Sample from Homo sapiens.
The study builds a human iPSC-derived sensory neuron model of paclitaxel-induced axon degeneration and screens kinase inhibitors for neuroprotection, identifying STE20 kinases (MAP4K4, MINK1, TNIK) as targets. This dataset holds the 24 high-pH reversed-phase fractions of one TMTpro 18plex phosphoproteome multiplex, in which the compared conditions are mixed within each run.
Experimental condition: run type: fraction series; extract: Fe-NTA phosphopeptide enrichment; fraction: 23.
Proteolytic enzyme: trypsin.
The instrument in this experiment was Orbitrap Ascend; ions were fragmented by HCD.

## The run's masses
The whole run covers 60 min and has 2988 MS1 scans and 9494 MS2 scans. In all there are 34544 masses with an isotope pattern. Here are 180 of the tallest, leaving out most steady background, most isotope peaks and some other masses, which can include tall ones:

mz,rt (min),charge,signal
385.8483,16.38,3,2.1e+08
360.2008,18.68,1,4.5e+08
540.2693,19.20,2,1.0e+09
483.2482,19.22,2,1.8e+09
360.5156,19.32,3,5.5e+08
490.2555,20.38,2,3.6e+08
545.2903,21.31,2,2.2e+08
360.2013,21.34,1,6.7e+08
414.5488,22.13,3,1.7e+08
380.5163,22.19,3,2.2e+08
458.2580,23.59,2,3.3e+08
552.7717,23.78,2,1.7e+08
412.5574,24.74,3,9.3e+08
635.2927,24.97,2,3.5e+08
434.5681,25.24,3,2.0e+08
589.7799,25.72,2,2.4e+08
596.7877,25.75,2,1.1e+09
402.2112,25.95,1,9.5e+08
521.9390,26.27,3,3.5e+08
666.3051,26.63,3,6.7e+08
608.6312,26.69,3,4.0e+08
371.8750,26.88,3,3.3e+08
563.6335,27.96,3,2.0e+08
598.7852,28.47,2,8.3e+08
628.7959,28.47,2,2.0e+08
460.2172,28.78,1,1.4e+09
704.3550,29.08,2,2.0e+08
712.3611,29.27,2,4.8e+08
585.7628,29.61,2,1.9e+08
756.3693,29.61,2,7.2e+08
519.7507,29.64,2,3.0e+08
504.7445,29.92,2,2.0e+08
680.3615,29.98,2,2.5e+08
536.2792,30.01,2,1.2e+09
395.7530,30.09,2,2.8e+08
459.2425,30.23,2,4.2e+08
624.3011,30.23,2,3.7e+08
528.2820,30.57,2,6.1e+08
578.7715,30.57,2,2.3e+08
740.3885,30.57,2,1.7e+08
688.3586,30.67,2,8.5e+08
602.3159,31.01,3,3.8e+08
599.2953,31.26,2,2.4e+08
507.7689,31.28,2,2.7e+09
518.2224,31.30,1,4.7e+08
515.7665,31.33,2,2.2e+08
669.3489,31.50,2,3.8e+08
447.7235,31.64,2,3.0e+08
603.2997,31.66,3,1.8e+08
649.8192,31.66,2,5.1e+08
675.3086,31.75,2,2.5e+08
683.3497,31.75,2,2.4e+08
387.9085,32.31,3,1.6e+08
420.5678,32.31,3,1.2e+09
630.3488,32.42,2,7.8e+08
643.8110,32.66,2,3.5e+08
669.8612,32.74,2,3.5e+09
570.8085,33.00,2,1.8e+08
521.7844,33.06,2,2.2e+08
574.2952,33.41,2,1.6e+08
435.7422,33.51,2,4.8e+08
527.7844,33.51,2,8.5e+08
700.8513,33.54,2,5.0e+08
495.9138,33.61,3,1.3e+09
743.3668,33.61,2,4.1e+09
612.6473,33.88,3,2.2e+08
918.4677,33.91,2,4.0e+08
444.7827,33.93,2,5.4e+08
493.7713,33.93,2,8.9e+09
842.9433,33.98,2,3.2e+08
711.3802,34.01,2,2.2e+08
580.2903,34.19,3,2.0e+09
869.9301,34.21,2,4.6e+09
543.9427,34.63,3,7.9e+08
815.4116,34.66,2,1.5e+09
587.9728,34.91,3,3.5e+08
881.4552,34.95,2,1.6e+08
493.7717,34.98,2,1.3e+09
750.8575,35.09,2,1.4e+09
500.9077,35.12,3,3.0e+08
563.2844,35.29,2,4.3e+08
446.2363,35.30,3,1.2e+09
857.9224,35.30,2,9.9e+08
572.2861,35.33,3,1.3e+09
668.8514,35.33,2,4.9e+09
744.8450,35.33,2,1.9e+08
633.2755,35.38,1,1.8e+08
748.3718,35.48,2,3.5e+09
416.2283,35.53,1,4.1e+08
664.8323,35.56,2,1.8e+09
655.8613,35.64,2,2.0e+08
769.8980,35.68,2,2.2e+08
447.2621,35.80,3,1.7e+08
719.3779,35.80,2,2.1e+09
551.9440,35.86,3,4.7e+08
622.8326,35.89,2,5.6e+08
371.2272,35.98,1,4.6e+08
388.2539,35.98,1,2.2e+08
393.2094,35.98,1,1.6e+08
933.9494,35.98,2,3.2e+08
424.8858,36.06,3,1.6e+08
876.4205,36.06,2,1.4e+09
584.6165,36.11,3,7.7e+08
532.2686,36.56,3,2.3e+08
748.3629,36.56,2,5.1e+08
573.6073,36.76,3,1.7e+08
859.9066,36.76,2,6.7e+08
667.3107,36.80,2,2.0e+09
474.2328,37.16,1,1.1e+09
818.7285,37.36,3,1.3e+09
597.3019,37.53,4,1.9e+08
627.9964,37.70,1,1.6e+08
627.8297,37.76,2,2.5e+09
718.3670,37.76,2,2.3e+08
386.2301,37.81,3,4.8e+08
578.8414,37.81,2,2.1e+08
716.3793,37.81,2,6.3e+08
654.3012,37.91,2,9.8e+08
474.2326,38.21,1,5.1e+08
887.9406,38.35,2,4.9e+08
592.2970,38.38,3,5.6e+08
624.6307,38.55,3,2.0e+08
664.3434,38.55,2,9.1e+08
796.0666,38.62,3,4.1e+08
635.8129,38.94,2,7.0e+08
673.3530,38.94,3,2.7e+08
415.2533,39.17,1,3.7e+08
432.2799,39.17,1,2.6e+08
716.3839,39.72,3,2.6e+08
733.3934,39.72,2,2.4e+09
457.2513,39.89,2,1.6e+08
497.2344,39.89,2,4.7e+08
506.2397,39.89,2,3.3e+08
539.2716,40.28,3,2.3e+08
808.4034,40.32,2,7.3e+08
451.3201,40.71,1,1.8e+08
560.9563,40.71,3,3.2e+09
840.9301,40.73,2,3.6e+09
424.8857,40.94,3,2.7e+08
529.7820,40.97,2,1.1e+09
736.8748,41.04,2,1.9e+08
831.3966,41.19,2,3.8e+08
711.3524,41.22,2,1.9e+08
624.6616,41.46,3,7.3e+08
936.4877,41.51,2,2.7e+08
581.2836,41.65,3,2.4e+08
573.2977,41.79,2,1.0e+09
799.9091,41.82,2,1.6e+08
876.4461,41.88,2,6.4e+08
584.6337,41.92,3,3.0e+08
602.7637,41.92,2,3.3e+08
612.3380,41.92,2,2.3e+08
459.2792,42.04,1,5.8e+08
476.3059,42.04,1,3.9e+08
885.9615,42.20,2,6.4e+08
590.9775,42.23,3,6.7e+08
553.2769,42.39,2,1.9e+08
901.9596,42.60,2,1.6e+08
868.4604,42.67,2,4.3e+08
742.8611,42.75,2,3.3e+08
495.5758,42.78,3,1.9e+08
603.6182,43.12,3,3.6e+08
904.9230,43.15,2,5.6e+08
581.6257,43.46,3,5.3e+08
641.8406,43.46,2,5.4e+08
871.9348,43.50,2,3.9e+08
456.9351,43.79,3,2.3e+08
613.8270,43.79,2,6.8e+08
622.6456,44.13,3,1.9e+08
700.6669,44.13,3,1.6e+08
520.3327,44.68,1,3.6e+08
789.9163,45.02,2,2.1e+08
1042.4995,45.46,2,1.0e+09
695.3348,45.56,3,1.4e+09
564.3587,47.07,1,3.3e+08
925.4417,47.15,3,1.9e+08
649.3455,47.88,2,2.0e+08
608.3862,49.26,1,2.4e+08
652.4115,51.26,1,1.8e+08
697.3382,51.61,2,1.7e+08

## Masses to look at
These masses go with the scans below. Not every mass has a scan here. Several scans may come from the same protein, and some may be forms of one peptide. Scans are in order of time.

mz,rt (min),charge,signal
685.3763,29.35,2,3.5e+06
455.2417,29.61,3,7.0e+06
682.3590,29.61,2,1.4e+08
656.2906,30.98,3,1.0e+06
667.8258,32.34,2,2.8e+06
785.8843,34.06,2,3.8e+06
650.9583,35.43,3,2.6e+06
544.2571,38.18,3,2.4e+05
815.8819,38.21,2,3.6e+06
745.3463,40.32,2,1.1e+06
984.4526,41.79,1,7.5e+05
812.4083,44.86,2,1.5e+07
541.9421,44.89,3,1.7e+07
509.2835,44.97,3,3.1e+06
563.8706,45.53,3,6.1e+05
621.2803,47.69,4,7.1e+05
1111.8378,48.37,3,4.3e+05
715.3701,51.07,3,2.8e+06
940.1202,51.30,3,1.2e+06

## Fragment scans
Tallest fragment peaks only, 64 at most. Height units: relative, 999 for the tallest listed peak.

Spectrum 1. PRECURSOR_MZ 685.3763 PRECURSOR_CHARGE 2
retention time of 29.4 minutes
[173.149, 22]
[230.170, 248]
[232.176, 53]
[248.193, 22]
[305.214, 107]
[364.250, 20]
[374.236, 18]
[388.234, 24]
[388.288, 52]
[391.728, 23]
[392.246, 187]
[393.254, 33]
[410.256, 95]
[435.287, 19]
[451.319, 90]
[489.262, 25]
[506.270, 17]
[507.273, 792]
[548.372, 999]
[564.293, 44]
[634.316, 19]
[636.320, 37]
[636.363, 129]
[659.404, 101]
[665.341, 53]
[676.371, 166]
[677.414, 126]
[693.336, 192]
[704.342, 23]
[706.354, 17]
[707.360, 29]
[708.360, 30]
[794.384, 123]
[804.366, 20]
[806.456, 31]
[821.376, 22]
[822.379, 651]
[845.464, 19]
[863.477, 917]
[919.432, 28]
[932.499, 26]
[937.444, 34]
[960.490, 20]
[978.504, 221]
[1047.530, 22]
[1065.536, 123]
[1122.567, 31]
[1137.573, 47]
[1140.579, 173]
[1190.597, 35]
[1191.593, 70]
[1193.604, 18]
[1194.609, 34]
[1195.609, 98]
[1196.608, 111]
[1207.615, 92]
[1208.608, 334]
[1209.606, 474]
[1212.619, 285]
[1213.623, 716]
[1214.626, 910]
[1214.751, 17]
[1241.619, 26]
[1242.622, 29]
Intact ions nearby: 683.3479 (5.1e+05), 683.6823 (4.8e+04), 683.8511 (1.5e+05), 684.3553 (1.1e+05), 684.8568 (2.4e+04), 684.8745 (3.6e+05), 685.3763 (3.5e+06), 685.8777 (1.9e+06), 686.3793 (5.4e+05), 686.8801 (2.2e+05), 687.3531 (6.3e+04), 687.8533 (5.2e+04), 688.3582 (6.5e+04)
Leading candidate: [TMTpro]-SDGEEPK[TMTpro]
Reliability: 99%
Fragment assignments: [(305.214, "cleaved tag"), (364.250, "a1"), (392.246, "b1"), (451.319, "y1"), (489.262, "b2-H2O"), (507.273, "b2"), (548.372, "y2"), (564.293, "b3"), (659.404, "y3-H2O"), (665.341, "a4"), (676.371, "prec-H2O^2+"), (677.414, "y3"), (693.336, "b4"), (794.384, "a5"), (804.366, "b5-H2O"), (806.456, "y4"), (822.379, "b5"), (845.464, "y5-H2O"), (863.477, "y5"), (919.432, "b6"), (960.490, "y6-H2O"), (978.504, "y6")]

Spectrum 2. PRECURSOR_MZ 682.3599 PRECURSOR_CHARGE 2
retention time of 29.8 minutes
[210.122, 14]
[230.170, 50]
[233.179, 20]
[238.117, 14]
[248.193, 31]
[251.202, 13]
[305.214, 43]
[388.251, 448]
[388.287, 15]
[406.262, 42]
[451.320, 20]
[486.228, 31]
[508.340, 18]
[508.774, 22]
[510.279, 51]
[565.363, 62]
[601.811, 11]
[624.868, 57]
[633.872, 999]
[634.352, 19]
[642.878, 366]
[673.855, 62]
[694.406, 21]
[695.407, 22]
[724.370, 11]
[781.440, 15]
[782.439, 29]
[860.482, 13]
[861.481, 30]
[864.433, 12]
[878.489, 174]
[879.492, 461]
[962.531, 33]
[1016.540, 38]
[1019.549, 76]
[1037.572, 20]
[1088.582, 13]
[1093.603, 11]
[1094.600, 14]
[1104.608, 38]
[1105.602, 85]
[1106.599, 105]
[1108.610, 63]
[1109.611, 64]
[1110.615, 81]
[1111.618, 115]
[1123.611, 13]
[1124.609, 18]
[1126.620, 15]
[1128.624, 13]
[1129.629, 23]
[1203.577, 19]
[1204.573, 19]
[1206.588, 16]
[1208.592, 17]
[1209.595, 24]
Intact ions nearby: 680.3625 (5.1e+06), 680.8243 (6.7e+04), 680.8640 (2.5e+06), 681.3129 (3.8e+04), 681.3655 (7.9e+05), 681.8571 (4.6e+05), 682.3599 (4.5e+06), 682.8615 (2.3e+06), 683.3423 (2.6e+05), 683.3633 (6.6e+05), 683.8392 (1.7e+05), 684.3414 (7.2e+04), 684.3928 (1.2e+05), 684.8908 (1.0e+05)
Leading candidate: [TMTpro]-T[Phospho]PSEGGK[TMTpro]
Reliability: 90%
Fragment assignments: [(305.214, "cleaved tag"), (451.320, "y1"), (486.228, "b1"), (508.340, "y2"), (565.363, "y3"), (694.406, "y4"), (781.440, "y5"), (860.482, "y6-H2O"), (878.489, "y6")]

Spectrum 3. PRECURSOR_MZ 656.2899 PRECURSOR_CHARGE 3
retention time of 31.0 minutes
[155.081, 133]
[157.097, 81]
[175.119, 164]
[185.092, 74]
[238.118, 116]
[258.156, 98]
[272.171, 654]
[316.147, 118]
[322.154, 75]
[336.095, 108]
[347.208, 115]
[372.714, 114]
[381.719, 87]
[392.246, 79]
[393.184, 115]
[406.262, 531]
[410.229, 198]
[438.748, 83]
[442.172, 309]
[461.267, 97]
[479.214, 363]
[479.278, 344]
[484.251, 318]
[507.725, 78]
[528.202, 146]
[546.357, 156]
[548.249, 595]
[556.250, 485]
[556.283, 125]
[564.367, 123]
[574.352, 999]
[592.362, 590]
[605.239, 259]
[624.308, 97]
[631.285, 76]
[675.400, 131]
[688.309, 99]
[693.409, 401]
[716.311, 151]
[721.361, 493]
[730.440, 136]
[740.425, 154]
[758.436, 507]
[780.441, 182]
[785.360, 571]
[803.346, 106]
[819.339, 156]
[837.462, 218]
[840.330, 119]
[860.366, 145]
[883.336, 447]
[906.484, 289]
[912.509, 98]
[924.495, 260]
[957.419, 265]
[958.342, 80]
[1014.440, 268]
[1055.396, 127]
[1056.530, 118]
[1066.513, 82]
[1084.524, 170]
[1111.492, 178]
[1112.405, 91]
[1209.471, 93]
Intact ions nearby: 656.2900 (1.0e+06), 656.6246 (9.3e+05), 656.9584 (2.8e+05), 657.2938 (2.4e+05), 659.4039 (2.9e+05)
Leading candidate: [TMTpro]-SSITSGSC[Carbamidomethyl]PGT[Phospho]PEM[Oxidation]R
Reliability: 99%
Fragment assignments: [(155.081, "internal PG"), (175.119, "y1"), (258.156, "y2-CH4SO"), (316.147, "y5-H3PO4^2+"), (322.154, "y2"), (336.095, "internal PGT[Phospho]"), (392.246, "b1"), (393.184, "y7-H3PO4^2+"), (442.172, "y7^2+"), (461.267, "b2-H2O"), (479.278, "b2"), (484.251, "y4-CH4SO"), (548.249, "y4"), (564.367, "a3"), (574.352, "b3-H2O"), (592.362, "b3"), (631.285, "y5-H3PO4"), (675.400, "b4-H2O"), (688.309, "y6-H3PO4"), (693.409, "b4"), (780.441, "b5"), (785.360, "y7-H3PO4"), (819.339, "y7-CH4SO"), (837.462, "b6"), (883.336, "y7"), (906.484, "b7-H2O"), (924.495, "b7"), (1056.530, "a8"), (1066.513, "b8-H2O"), (1084.524, "b8")]

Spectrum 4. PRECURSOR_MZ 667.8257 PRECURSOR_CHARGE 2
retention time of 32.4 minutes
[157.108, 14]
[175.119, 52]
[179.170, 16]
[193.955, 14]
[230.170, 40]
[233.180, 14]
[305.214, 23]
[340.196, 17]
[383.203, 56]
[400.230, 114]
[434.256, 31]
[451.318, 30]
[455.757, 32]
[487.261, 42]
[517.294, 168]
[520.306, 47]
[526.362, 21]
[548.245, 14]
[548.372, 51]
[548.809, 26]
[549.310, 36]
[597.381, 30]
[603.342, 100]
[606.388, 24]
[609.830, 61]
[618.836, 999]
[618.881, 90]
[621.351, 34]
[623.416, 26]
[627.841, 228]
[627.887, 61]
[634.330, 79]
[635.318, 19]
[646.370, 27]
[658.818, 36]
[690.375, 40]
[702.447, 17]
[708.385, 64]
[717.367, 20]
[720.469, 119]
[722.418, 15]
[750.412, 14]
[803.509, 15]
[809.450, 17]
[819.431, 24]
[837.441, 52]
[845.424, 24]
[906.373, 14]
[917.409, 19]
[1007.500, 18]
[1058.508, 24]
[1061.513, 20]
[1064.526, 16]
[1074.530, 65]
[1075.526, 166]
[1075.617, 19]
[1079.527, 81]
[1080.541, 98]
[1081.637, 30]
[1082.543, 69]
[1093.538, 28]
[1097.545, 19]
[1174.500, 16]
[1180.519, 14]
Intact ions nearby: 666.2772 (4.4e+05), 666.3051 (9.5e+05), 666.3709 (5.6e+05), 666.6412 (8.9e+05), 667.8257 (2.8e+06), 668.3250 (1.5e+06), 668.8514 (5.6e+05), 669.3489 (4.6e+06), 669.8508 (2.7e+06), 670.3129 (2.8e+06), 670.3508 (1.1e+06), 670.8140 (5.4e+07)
Leading candidate: [TMTpro]-SQT[Phospho]FSPGAR
Reliability: 95%
Fragment assignments: [(157.108, "y1-H2O"), (175.119, "y1"), (305.214, "cleaved tag"), (383.203, "y4-NH3"), (400.230, "y4"), (487.261, "y5"), (520.306, "b2"), (603.342, "b3-H3PO4"), (618.836, "prec-H3PO4^2+"), (634.330, "y6"), (658.818, "prec-H2O^2+"), (717.367, "y7-H3PO4"), (750.412, "b4-H3PO4"), (837.441, "b5-H3PO4"), (845.424, "y8-H3PO4"), (917.409, "b5-H2O")]

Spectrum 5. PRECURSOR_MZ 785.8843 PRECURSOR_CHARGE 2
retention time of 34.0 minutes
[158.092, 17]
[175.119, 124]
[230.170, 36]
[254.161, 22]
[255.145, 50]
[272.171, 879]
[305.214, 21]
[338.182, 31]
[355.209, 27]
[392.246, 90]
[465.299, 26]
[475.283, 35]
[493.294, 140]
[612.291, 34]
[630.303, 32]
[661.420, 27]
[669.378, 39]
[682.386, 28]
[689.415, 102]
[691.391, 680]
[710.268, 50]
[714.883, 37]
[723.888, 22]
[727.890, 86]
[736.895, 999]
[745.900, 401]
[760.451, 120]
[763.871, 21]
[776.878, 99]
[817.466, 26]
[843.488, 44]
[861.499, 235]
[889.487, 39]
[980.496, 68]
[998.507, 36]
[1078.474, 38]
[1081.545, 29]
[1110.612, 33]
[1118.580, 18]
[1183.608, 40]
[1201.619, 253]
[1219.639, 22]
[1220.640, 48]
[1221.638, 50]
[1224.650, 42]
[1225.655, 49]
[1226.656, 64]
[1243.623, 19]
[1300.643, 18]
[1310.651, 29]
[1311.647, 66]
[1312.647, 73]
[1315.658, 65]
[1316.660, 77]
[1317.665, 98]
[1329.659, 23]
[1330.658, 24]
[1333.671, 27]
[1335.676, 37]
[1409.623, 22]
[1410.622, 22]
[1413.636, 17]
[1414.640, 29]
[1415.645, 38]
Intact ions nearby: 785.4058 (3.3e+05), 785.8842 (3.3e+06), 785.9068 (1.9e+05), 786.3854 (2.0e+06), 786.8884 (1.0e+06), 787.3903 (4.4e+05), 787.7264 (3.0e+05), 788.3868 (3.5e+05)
Leading candidate: [TMTpro]-STPVATPC[Carbamidomethyl]T[Phospho]PR
Reliability: 99%
Fragment assignments: [(158.092, "y1-NH3"), (175.119, "y1"), (254.161, "y2-H2O"), (255.145, "y2-NH3"), (272.171, "y2"), (305.214, "cleaved tag"), (355.209, "y3-H3PO4"), (392.246, "b1"), (465.299, "a2"), (475.283, "b2-H2O"), (493.294, "b2"), (612.291, "y5-H3PO4"), (661.420, "a4"), (689.415, "b4"), (710.268, "y5"), (736.895, "prec-H3PO4^2+"), (760.451, "b5"), (776.878, "prec-H2O^2+"), (843.488, "b6-H2O"), (861.499, "b6"), (980.496, "y9-H3PO4"), (1078.474, "y9"), (1081.545, "y10-H3PO4"), (1118.580, "b8"), (1201.619, "b9-H3PO4")]

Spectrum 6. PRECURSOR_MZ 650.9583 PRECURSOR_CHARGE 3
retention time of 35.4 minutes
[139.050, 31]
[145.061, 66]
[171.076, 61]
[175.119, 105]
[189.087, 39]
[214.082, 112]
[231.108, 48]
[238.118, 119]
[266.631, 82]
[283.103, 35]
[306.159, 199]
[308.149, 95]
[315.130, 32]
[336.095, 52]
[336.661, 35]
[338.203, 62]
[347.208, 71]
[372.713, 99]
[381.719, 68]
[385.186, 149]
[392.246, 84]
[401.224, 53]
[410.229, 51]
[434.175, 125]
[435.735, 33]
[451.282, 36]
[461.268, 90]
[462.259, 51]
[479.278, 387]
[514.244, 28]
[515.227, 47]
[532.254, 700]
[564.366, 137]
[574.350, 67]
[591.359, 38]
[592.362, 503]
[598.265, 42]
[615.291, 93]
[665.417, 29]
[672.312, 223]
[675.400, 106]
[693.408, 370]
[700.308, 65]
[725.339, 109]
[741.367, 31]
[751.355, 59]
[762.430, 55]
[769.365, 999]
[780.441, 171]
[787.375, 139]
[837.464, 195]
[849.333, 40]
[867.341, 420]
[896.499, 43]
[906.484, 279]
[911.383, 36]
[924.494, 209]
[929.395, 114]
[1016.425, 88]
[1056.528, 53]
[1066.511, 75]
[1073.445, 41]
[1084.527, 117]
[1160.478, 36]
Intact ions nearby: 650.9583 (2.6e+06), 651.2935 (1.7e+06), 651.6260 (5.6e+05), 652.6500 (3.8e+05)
Relative to scan 3, the neutral mass is about 15.99 Da lighter. Recurring here: that scan's b2, b3, b4, b5, b6, b7, b8 and y1. Shifted by that mass, divided by the ion's charge: scan 3's y2 to 306.159, y4 to 532.254, y7 to 867.341, y7^2+ to 434.175.
Leading candidate: [TMTpro]-SSITSGSC[Carbamidomethyl]PGT[Phospho]PEMR
Reliability: 99%
Fragment assignments: [(145.061, "internal SG"), (171.076, "internal TS-H2O"), (175.119, "y1"), (189.087, "internal TS"), (266.631, "y4^2+"), (306.159, "y2"), (308.149, "y5-H3PO4^2+"), (336.095, "internal PGT[Phospho]"), (336.661, "y6-H3PO4^2+"), (385.186, "y7-H3PO4^2+"), (392.246, "b1"), (434.175, "y7^2+"), (451.282, "a2"), (461.268, "b2-H2O"), (479.278, "b2"), (514.244, "y4-H2O"), (515.227, "y4-NH3"), (532.254, "y4"), (564.366, "a3"), (574.350, "b3-H2O"), (592.362, "b3"), (615.291, "y5-H3PO4"), (665.417, "a4"), (672.312, "y6-H3PO4"), (675.400, "b4-H2O"), (693.408, "b4"), (762.430, "b5-H2O"), (769.365, "y7-H3PO4"), (780.441, "b5"), (837.464, "b6"), (849.333, "y7-H2O"), (867.341, "y7"), (896.499, "a7"), (906.484, "b7-H2O"), (924.494, "b7"), (929.395, "y8-H3PO4"), (1016.425, "y9-H3PO4"), (1056.528, "a8"), (1066.511, "b8-H2O"), (1073.445, "y10-H3PO4"), (1084.527, "b8"), (1160.478, "y11-H3PO4")]

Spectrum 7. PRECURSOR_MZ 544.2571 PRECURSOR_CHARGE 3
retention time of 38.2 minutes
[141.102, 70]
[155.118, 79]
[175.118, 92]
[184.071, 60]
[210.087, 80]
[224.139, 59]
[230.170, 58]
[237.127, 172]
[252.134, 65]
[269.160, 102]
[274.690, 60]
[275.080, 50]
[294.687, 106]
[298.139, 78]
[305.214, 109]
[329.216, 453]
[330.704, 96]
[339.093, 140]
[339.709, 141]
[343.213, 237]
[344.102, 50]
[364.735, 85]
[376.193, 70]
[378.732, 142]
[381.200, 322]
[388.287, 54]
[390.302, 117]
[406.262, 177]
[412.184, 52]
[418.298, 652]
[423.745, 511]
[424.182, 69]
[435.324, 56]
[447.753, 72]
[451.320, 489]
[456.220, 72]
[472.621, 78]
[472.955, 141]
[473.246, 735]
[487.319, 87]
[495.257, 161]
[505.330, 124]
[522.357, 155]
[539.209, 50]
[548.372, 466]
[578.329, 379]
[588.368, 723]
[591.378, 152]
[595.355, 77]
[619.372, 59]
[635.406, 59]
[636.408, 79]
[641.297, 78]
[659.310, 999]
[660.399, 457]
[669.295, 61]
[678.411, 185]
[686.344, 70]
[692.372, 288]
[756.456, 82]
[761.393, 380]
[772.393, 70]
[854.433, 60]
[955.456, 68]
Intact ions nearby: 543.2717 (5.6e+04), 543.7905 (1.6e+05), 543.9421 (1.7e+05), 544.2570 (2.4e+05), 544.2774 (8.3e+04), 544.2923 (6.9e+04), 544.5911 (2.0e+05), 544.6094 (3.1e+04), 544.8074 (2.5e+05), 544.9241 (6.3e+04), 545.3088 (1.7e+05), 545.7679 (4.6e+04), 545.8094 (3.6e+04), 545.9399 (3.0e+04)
Leading candidate: [TMTpro]-IC[Carbamidomethyl]NS[Phospho]LDAPNSR
Reliability: 99%
Fragment assignments: [(175.118, "y1"), (237.127, "y4^2+"), (305.214, "cleaved tag"), (376.193, "y3"), (390.302, "a1"), (418.298, "b1"), (456.220, "y4-NH3"), (473.246, "y4"), (578.329, "b2"), (641.297, "y6-H2O"), (659.310, "y6"), (692.372, "b3"), (761.393, "b4-H3PO4"), (772.393, "y7"), (955.456, "y9-H3PO4")]

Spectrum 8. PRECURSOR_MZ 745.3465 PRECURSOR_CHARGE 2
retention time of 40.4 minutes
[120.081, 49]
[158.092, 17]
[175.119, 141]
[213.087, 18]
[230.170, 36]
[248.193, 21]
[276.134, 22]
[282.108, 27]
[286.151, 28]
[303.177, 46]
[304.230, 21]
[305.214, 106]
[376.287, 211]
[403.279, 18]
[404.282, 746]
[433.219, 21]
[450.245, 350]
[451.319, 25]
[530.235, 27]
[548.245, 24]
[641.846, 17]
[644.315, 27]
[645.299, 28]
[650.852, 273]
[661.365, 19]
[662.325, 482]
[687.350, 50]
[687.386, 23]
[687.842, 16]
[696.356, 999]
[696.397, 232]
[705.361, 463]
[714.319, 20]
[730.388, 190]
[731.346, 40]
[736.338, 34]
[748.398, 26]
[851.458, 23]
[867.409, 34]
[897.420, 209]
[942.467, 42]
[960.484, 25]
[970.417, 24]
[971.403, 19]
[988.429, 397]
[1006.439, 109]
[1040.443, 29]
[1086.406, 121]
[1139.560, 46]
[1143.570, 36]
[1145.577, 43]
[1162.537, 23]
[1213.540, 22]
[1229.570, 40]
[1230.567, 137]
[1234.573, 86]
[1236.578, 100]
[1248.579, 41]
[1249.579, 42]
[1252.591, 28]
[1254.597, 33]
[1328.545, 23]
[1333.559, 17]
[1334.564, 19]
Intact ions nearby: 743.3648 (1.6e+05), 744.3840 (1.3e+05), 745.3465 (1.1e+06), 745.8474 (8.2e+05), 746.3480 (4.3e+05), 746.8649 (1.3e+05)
Leading candidate: [TMTpro]-VPC[Carbamidomethyl]S[Phospho]PDFQR
Reliability: 99%
Fragment assignments: [(120.081, "imm F"), (158.092, "y1-NH3"), (175.119, "y1"), (213.087, "internal PD"), (276.134, "internal FQ"), (286.151, "y2-NH3"), (303.177, "y2"), (305.214, "cleaved tag"), (376.287, "a1"), (404.282, "b1"), (433.219, "y3-NH3"), (450.245, "y3"), (548.245, "y4-NH3"), (644.315, "y5-H2O"), (645.299, "y5-NH3"), (661.365, "b3"), (662.325, "y5"), (696.356, "prec-H3PO4^2+"), (730.388, "b4-H3PO4"), (731.346, "y6-H3PO4"), (736.338, "prec-H2O^2+"), (942.467, "b6-H3PO4"), (988.429, "y8-H3PO4"), (1040.443, "b6"), (1086.406, "y8")]

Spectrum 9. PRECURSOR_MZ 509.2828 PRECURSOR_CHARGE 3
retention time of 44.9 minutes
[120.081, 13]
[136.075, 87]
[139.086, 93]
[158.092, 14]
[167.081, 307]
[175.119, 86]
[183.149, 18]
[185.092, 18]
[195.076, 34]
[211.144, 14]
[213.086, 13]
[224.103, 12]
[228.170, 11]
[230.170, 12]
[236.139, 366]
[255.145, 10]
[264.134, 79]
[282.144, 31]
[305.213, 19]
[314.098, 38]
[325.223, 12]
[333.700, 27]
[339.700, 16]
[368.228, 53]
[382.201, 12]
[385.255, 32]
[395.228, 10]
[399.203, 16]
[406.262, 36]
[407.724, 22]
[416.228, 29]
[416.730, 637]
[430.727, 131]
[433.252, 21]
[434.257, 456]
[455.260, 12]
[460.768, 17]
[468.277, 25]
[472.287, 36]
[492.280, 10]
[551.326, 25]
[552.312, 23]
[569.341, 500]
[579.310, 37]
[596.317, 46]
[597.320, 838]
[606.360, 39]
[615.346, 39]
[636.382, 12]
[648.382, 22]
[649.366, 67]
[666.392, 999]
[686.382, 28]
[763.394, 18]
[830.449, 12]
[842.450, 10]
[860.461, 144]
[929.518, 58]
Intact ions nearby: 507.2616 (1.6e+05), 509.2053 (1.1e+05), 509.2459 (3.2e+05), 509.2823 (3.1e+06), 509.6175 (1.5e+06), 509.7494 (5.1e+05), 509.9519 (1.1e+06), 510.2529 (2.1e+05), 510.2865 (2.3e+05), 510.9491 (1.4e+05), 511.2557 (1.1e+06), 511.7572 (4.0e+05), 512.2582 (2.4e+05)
Leading candidate: [TMTpro]-EYPS[Dehydrated]PPPSPLR
Reliability: 85%
Not ruled out: something unlisted (15%)
Fragment assignments: [(136.075, "imm Y"), (139.086, "internal PS[Dehydrated]-CO"), (158.092, "y1-NH3"), (167.081, "internal PS[Dehydrated]"), (175.119, "y1"), (183.149, "internal PL-CO"), (185.092, "internal PS"), (211.144, "internal PL"), (264.134, "internal PS[Dehydrated]P"), (282.144, "internal PPS"), (305.213, "cleaved tag"), (333.700, "y6^2+"), (368.228, "y3-NH3"), (385.255, "y3"), (395.228, "internal PSPL"), (406.262, "a1"), (434.257, "b1"), (455.260, "y4-NH3"), (472.287, "y4"), (492.280, "internal PPSPL"), (551.326, "y5-H2O"), (552.312, "y5-NH3"), (569.341, "y5"), (579.310, "b2-H2O"), (597.320, "b2"), (648.382, "y6-H2O"), (649.366, "y6-NH3"), (666.392, "y6"), (763.394, "b4"), (929.518, "y9")]

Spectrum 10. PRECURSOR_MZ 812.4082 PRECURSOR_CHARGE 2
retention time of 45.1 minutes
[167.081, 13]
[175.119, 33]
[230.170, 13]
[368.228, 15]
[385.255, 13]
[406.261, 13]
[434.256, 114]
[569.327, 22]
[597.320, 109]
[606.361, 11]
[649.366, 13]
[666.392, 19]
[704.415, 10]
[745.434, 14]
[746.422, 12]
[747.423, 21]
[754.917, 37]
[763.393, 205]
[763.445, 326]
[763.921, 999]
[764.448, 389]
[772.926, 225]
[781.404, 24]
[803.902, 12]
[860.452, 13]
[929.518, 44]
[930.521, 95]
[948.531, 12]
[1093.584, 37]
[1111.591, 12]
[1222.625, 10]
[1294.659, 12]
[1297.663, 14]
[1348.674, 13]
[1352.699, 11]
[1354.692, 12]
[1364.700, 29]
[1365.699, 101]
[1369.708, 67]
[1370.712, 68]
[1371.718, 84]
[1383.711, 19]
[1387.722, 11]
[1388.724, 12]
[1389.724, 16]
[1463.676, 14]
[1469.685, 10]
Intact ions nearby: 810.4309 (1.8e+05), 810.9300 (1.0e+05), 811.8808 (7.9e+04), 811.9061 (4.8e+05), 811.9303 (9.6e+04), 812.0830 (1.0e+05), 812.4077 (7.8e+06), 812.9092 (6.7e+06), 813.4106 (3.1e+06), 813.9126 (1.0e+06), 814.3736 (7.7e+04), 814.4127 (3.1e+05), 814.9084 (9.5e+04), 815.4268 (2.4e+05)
Relative to scan 9, the neutral mass is about 97.98 Da heavier. Recurring here: scan 9's b1, b2, y1, y3 and y6.
Leading candidate: [TMTpro]-EYPS[Phospho]PPPSPLR
Reliability: 99%
Fragment assignments: [(175.119, "y1"), (368.228, "y3-NH3"), (385.255, "y3"), (406.261, "a1"), (434.256, "b1"), (569.327, "a2"), (597.320, "b2"), (649.366, "y6-NH3"), (666.392, "y6"), (745.434, "y7-H2O"), (746.422, "y7-NH3"), (763.393, "b4-H3PO4"), (763.445, "y7"), (803.902, "prec-NH3^2+"), (860.452, "b5-H3PO4"), (929.518, "y9-H3PO4")]

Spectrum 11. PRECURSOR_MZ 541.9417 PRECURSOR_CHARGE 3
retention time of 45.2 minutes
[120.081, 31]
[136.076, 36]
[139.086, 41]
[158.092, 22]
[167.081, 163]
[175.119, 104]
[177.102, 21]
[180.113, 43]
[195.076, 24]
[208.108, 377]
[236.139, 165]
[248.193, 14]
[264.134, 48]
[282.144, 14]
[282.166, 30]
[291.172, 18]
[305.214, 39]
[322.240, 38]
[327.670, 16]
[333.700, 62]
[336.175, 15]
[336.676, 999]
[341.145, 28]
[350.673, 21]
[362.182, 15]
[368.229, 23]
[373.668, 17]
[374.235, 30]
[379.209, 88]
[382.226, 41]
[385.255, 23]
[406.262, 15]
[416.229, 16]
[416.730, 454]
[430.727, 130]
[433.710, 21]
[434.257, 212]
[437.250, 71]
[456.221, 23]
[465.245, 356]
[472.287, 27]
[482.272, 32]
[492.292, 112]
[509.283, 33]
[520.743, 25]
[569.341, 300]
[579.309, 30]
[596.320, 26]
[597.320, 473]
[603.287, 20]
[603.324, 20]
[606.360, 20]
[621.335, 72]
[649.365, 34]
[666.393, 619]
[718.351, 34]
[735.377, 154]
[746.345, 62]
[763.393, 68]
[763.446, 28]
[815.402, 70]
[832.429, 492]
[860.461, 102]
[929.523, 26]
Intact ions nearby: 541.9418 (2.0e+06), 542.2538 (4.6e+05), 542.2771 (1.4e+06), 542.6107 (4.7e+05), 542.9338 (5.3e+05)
The same neutral mass as scan 10, at another charge and at about the same time. The peaks in common include that scan's b1, b2, y1, y3, y6 and y7.
Leading candidate: [TMTpro]-EYPS[Phospho]PPPSPLR
Reliability: 99%
Fragment assignments: [(136.076, "imm Y"), (158.092, "y1-NH3"), (175.119, "y1"), (264.134, "internal PPS-H2O"), (282.144, "internal PPS"), (305.214, "cleaved tag"), (333.700, "y6^2+"), (368.229, "y3-NH3"), (382.226, "y7^2+"), (385.255, "y3"), (406.262, "a1"), (434.257, "b1"), (472.287, "y4"), (509.283, "prec-H3PO4^3+"), (569.341, "y5"), (579.309, "b2-H2O"), (597.320, "b2"), (649.365, "y6-NH3"), (666.393, "y6"), (763.393, "b4-H3PO4"), (763.446, "y7"), (929.523, "y9-H3PO4")]

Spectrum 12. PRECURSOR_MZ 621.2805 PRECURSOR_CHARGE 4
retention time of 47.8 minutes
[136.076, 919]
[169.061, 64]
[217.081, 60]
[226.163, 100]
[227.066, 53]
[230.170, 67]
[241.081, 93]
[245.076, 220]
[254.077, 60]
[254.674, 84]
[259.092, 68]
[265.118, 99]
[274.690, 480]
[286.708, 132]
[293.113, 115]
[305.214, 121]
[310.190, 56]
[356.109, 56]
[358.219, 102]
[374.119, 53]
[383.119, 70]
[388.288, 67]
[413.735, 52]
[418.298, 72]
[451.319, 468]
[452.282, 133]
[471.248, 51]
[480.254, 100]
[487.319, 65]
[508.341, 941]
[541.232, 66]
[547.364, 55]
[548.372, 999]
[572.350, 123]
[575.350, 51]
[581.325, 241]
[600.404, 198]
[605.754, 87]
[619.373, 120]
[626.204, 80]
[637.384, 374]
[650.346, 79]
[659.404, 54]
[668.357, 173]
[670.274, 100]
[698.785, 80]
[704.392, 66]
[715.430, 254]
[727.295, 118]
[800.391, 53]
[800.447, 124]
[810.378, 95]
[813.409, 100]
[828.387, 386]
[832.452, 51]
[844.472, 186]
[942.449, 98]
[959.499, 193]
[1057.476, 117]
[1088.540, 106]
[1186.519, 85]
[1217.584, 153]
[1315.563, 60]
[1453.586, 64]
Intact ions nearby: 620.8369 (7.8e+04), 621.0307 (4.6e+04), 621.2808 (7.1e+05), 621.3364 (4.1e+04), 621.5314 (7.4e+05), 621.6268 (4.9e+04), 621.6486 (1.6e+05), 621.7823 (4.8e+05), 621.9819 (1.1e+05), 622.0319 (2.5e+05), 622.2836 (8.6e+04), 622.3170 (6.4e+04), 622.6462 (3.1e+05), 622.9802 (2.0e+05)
Leading candidate: [TMTpro]-FESC[Carbamidomethyl]SS[Phospho]DEEGGLYEGK[TMTpro]
Reliability: 75%
Not ruled out: [TMTpro]-FESC[Carbamidomethyl]S[Phospho]SDEEGGLYEGK[TMTpro] (20%)
Fragment assignments (best match): [(136.076, "imm Y"), (217.081, "internal ES"), (226.163, "y1^2+"), (227.066, "internal DE-H2O"), (241.081, "internal EE-H2O"), (245.076, "internal DE"), (254.674, "y2^2+"), (259.092, "internal EE"), (265.118, "internal YE-CO"), (293.113, "internal YE"), (305.214, "cleaved tag"), (310.190, "y3-H2O^2+"), (356.109, "internal DEE-H2O"), (374.119, "internal DEE"), (451.319, "y1"), (452.282, "b1"), (508.341, "y2"), (581.325, "b2"), (619.373, "y3-H2O"), (637.384, "y3"), (650.346, "b3-H2O"), (668.357, "b3"), (800.391, "a4"), (800.447, "y4"), (810.378, "b4-H2O"), (828.387, "b4")]

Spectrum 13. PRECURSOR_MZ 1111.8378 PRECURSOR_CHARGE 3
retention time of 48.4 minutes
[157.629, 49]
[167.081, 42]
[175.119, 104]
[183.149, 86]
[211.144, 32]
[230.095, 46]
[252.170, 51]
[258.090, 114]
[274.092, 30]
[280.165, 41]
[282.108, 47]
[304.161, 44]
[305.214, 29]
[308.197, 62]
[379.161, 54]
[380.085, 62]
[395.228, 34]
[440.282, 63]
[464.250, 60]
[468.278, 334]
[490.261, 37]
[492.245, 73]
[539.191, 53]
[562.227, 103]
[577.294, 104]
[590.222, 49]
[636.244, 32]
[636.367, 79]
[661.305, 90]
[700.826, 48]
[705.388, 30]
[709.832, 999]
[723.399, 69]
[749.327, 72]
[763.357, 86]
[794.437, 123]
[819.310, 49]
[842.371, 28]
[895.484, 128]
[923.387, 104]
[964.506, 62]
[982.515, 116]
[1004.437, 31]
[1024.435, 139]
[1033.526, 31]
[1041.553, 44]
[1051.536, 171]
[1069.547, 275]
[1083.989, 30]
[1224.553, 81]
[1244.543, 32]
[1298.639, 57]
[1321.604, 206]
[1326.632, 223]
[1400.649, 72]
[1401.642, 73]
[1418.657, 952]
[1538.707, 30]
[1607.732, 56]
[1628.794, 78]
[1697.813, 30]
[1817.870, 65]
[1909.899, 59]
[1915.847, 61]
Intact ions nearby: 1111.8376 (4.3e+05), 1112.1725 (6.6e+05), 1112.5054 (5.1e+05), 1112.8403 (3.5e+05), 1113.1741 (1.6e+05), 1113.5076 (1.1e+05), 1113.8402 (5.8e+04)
Leading candidate: [TMTpro]-YPASATSSPC[Carbamidomethyl]PDS[Phospho]PLPPLSTC[Carbamidomethyl]GESSVER
Reliability: 99%
Fragment assignments: [(175.119, "y1"), (183.149, "internal PL-CO"), (211.144, "internal PL"), (230.095, "internal PC[Carbamidomethyl]-CO"), (258.090, "internal PC[Carbamidomethyl]"), (304.161, "y2"), (305.214, "cleaved tag"), (308.197, "internal PLP"), (380.085, "internal PDS[Phospho]"), (395.228, "internal PPLS"), (440.282, "a1"), (468.278, "b1"), (490.261, "y4"), (577.294, "y5"), (590.222, "internal PDS[Phospho]PL"), (636.367, "b3"), (661.305, "y12^2+"), (700.826, "y13-H2O^2+"), (705.388, "b4-H2O"), (709.832, "y13^2+"), (723.399, "b4"), (763.357, "y7"), (794.437, "b5"), (895.484, "b6"), (923.387, "y8"), (964.506, "b7-H2O"), (982.515, "b7"), (1004.437, "y18^2+"), (1024.435, "y9"), (1041.553, "a8"), (1051.536, "b8-H2O"), (1069.547, "b8"), (1083.989, "y20-H3PO4^2+"), (1224.553, "y11"), (1298.639, "a10"), (1321.604, "y12"), (1326.632, "b10"), (1400.649, "y13-H2O"), (1401.642, "y13-NH3"), (1418.657, "y13"), (1538.707, "b12"), (1607.732, "b13-H3PO4"), (1628.794, "y15"), (1697.813, "y16-H3PO4"), (1817.870, "b15-H3PO4"), (1909.899, "y18-H3PO4"), (1915.847, "b15")]

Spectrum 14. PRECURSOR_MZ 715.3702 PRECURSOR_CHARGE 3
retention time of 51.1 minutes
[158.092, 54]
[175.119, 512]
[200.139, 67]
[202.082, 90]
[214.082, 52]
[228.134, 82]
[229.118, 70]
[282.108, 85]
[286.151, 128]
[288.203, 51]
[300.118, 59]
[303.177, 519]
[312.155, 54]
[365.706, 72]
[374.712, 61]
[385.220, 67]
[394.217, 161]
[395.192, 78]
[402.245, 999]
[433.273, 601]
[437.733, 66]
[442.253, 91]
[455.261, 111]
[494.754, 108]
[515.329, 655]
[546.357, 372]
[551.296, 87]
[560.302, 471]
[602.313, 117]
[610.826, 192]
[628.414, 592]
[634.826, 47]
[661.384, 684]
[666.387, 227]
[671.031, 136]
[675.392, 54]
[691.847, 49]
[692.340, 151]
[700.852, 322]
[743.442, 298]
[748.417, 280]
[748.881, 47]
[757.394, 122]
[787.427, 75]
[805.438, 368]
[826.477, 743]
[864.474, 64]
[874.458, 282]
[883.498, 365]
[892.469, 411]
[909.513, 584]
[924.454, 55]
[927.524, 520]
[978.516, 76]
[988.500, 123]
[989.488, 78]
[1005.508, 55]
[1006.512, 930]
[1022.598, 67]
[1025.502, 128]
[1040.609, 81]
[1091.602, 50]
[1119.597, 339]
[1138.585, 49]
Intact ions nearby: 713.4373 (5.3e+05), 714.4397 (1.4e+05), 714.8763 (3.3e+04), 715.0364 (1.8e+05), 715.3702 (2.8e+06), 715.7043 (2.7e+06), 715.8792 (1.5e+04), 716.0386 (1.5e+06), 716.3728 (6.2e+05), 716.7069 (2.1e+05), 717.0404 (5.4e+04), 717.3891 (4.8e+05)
Leading candidate: [TMTpro]-QIDSGSNLTT[Phospho]DLIVQR
Reliability: 99%
Fragment assignments: [(158.092, "y1-NH3"), (175.119, "y1"), (200.139, "internal NL-CO"), (202.082, "internal SN"), (228.134, "internal NL"), (229.118, "internal ID"), (286.151, "y2-NH3"), (303.177, "y2"), (385.220, "y3-NH3"), (402.245, "y3"), (433.273, "b1"), (515.329, "y4"), (546.357, "b2"), (628.414, "y5"), (661.384, "b3"), (743.442, "y6"), (748.417, "b4"), (787.427, "b5-H2O"), (805.438, "b5"), (826.477, "y7-H3PO4"), (864.474, "a6"), (874.458, "b6-H2O"), (892.469, "b6"), (924.454, "y7"), (927.524, "y8-H3PO4"), (978.516, "a7"), (988.500, "b7-H2O"), (989.488, "b7-NH3"), (1006.512, "b7"), (1025.502, "y8"), (1040.609, "y9-H3PO4"), (1091.602, "a8"), (1119.597, "b8"), (1138.585, "y9")]

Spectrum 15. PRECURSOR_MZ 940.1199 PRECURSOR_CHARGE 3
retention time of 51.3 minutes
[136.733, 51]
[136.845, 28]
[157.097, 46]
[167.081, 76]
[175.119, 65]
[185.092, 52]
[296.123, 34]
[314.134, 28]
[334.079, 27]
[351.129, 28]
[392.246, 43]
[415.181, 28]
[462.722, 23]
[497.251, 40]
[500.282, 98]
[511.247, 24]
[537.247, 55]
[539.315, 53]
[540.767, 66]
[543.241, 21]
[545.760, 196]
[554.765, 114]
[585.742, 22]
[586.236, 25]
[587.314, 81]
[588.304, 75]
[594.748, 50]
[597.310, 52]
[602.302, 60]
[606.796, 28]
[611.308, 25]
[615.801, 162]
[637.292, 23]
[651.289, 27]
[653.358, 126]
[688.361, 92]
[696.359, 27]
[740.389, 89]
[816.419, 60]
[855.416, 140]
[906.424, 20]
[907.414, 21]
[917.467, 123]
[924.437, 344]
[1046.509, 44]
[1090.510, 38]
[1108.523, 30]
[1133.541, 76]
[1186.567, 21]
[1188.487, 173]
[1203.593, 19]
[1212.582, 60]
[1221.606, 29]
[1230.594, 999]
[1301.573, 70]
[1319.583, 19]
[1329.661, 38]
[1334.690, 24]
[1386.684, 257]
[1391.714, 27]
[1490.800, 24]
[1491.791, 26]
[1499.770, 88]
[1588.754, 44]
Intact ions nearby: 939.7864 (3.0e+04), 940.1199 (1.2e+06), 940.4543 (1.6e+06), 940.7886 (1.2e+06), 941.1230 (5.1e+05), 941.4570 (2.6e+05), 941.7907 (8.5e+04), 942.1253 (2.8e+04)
Leading candidate: [TMTpro]-SFNSDS[Phospho]PSIIGVPSETQTSPVER
Reliability: 99%
Fragment assignments: [(157.097, "internal GV"), (167.081, "internal PS-H2O"), (175.119, "y1"), (185.092, "internal PS"), (296.123, "internal PSE-H2O"), (314.134, "internal PSE"), (392.246, "b1"), (415.181, "internal PSET"), (500.282, "y4"), (539.315, "b2"), (543.241, "internal PSETQ"), (587.314, "y5"), (606.796, "y11-H2O^2+"), (615.801, "y11^2+"), (653.358, "b3"), (688.361, "y6"), (740.389, "b4"), (816.419, "y7"), (855.416, "b5"), (917.467, "y8"), (924.437, "b6-H3PO4"), (1046.509, "y9"), (1108.523, "b8-H3PO4"), (1133.541, "y10"), (1188.487, "b8-H2O"), (1212.582, "y11-H2O"), (1221.606, "b9-H3PO4"), (1230.594, "y11"), (1301.573, "b9-H2O"), (1319.583, "b9"), (1329.661, "y12"), (1334.690, "b10-H3PO4"), (1386.684, "y13"), (1391.714, "b11-H3PO4"), (1499.770, "y14"), (1588.754, "b12")]

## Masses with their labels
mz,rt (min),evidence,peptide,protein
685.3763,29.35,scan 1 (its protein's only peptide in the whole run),[TMTpro]-SDGEEPK[TMTpro],UIMC1 (rests on one peptide)
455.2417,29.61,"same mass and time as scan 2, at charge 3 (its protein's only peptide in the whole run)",[TMTpro]-T[Phospho]PSEGGK[TMTpro],HSD17B4 (rests on one peptide)
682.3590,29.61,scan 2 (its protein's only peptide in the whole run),[TMTpro]-T[Phospho]PSEGGK[TMTpro],HSD17B4 (rests on one peptide)
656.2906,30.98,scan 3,[TMTpro]-SSITSGSC[Carbamidomethyl]PGT[Phospho]PEM[Oxidation]R,TANC2
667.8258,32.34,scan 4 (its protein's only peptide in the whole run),[TMTpro]-SQT[Phospho]FSPGAR,WWC3 (rests on one peptide)
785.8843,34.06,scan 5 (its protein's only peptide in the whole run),[TMTpro]-STPVATPC[Carbamidomethyl]T[Phospho]PR,TRAK1 (rests on one peptide)
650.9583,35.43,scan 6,[TMTpro]-SSITSGSC[Carbamidomethyl]PGT[Phospho]PEMR,TANC2
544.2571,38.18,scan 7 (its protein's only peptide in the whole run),[TMTpro]-IC[Carbamidomethyl]NS[Phospho]LDAPNSR,UNC5B (rests on one peptide)
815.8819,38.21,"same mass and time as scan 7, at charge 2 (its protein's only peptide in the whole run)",[TMTpro]-IC[Carbamidomethyl]NS[Phospho]LDAPNSR,UNC5B (rests on one peptide)
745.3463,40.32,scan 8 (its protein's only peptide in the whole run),[TMTpro]-VPC[Carbamidomethyl]S[Phospho]PDFQR,CRYBG3 (rests on one peptide)
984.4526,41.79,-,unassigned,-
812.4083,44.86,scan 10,[TMTpro]-EYPS[Phospho]PPPSPLR,TANC2
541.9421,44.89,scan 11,[TMTpro]-EYPS[Phospho]PPPSPLR,TANC2
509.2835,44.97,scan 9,[TMTpro]-EYPS[Dehydrated]PPPSPLR,TANC2
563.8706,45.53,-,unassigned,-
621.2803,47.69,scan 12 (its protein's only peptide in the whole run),[TMTpro]-FESC[Carbamidomethyl]SS[Phospho]DEEGGLYEGK[TMTpro] (site uncertain),RGS12 (rests on one peptide)
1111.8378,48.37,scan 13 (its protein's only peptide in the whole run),[TMTpro]-YPASATSSPC[Carbamidomethyl]PDS[Phospho]PLPPLSTC[Carbamidomethyl]GESSVER,VPS13D (rests on one peptide)
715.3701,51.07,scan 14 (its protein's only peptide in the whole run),[TMTpro]-QIDSGSNLTT[Phospho]DLIVQR,PCYT2 (rests on one peptide)
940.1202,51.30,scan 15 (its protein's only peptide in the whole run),[TMTpro]-SFNSDS[Phospho]PSIIGVPSETQTSPVER,KIAA1958 (rests on one peptide)

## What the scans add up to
- Scans 3, 6, 9, 10 and 11: 2 peptides of Protein TANC2 (TANC2, Q9HCD6). These scans cover residues 424-438 and 1527-1537 of its 1990 residues.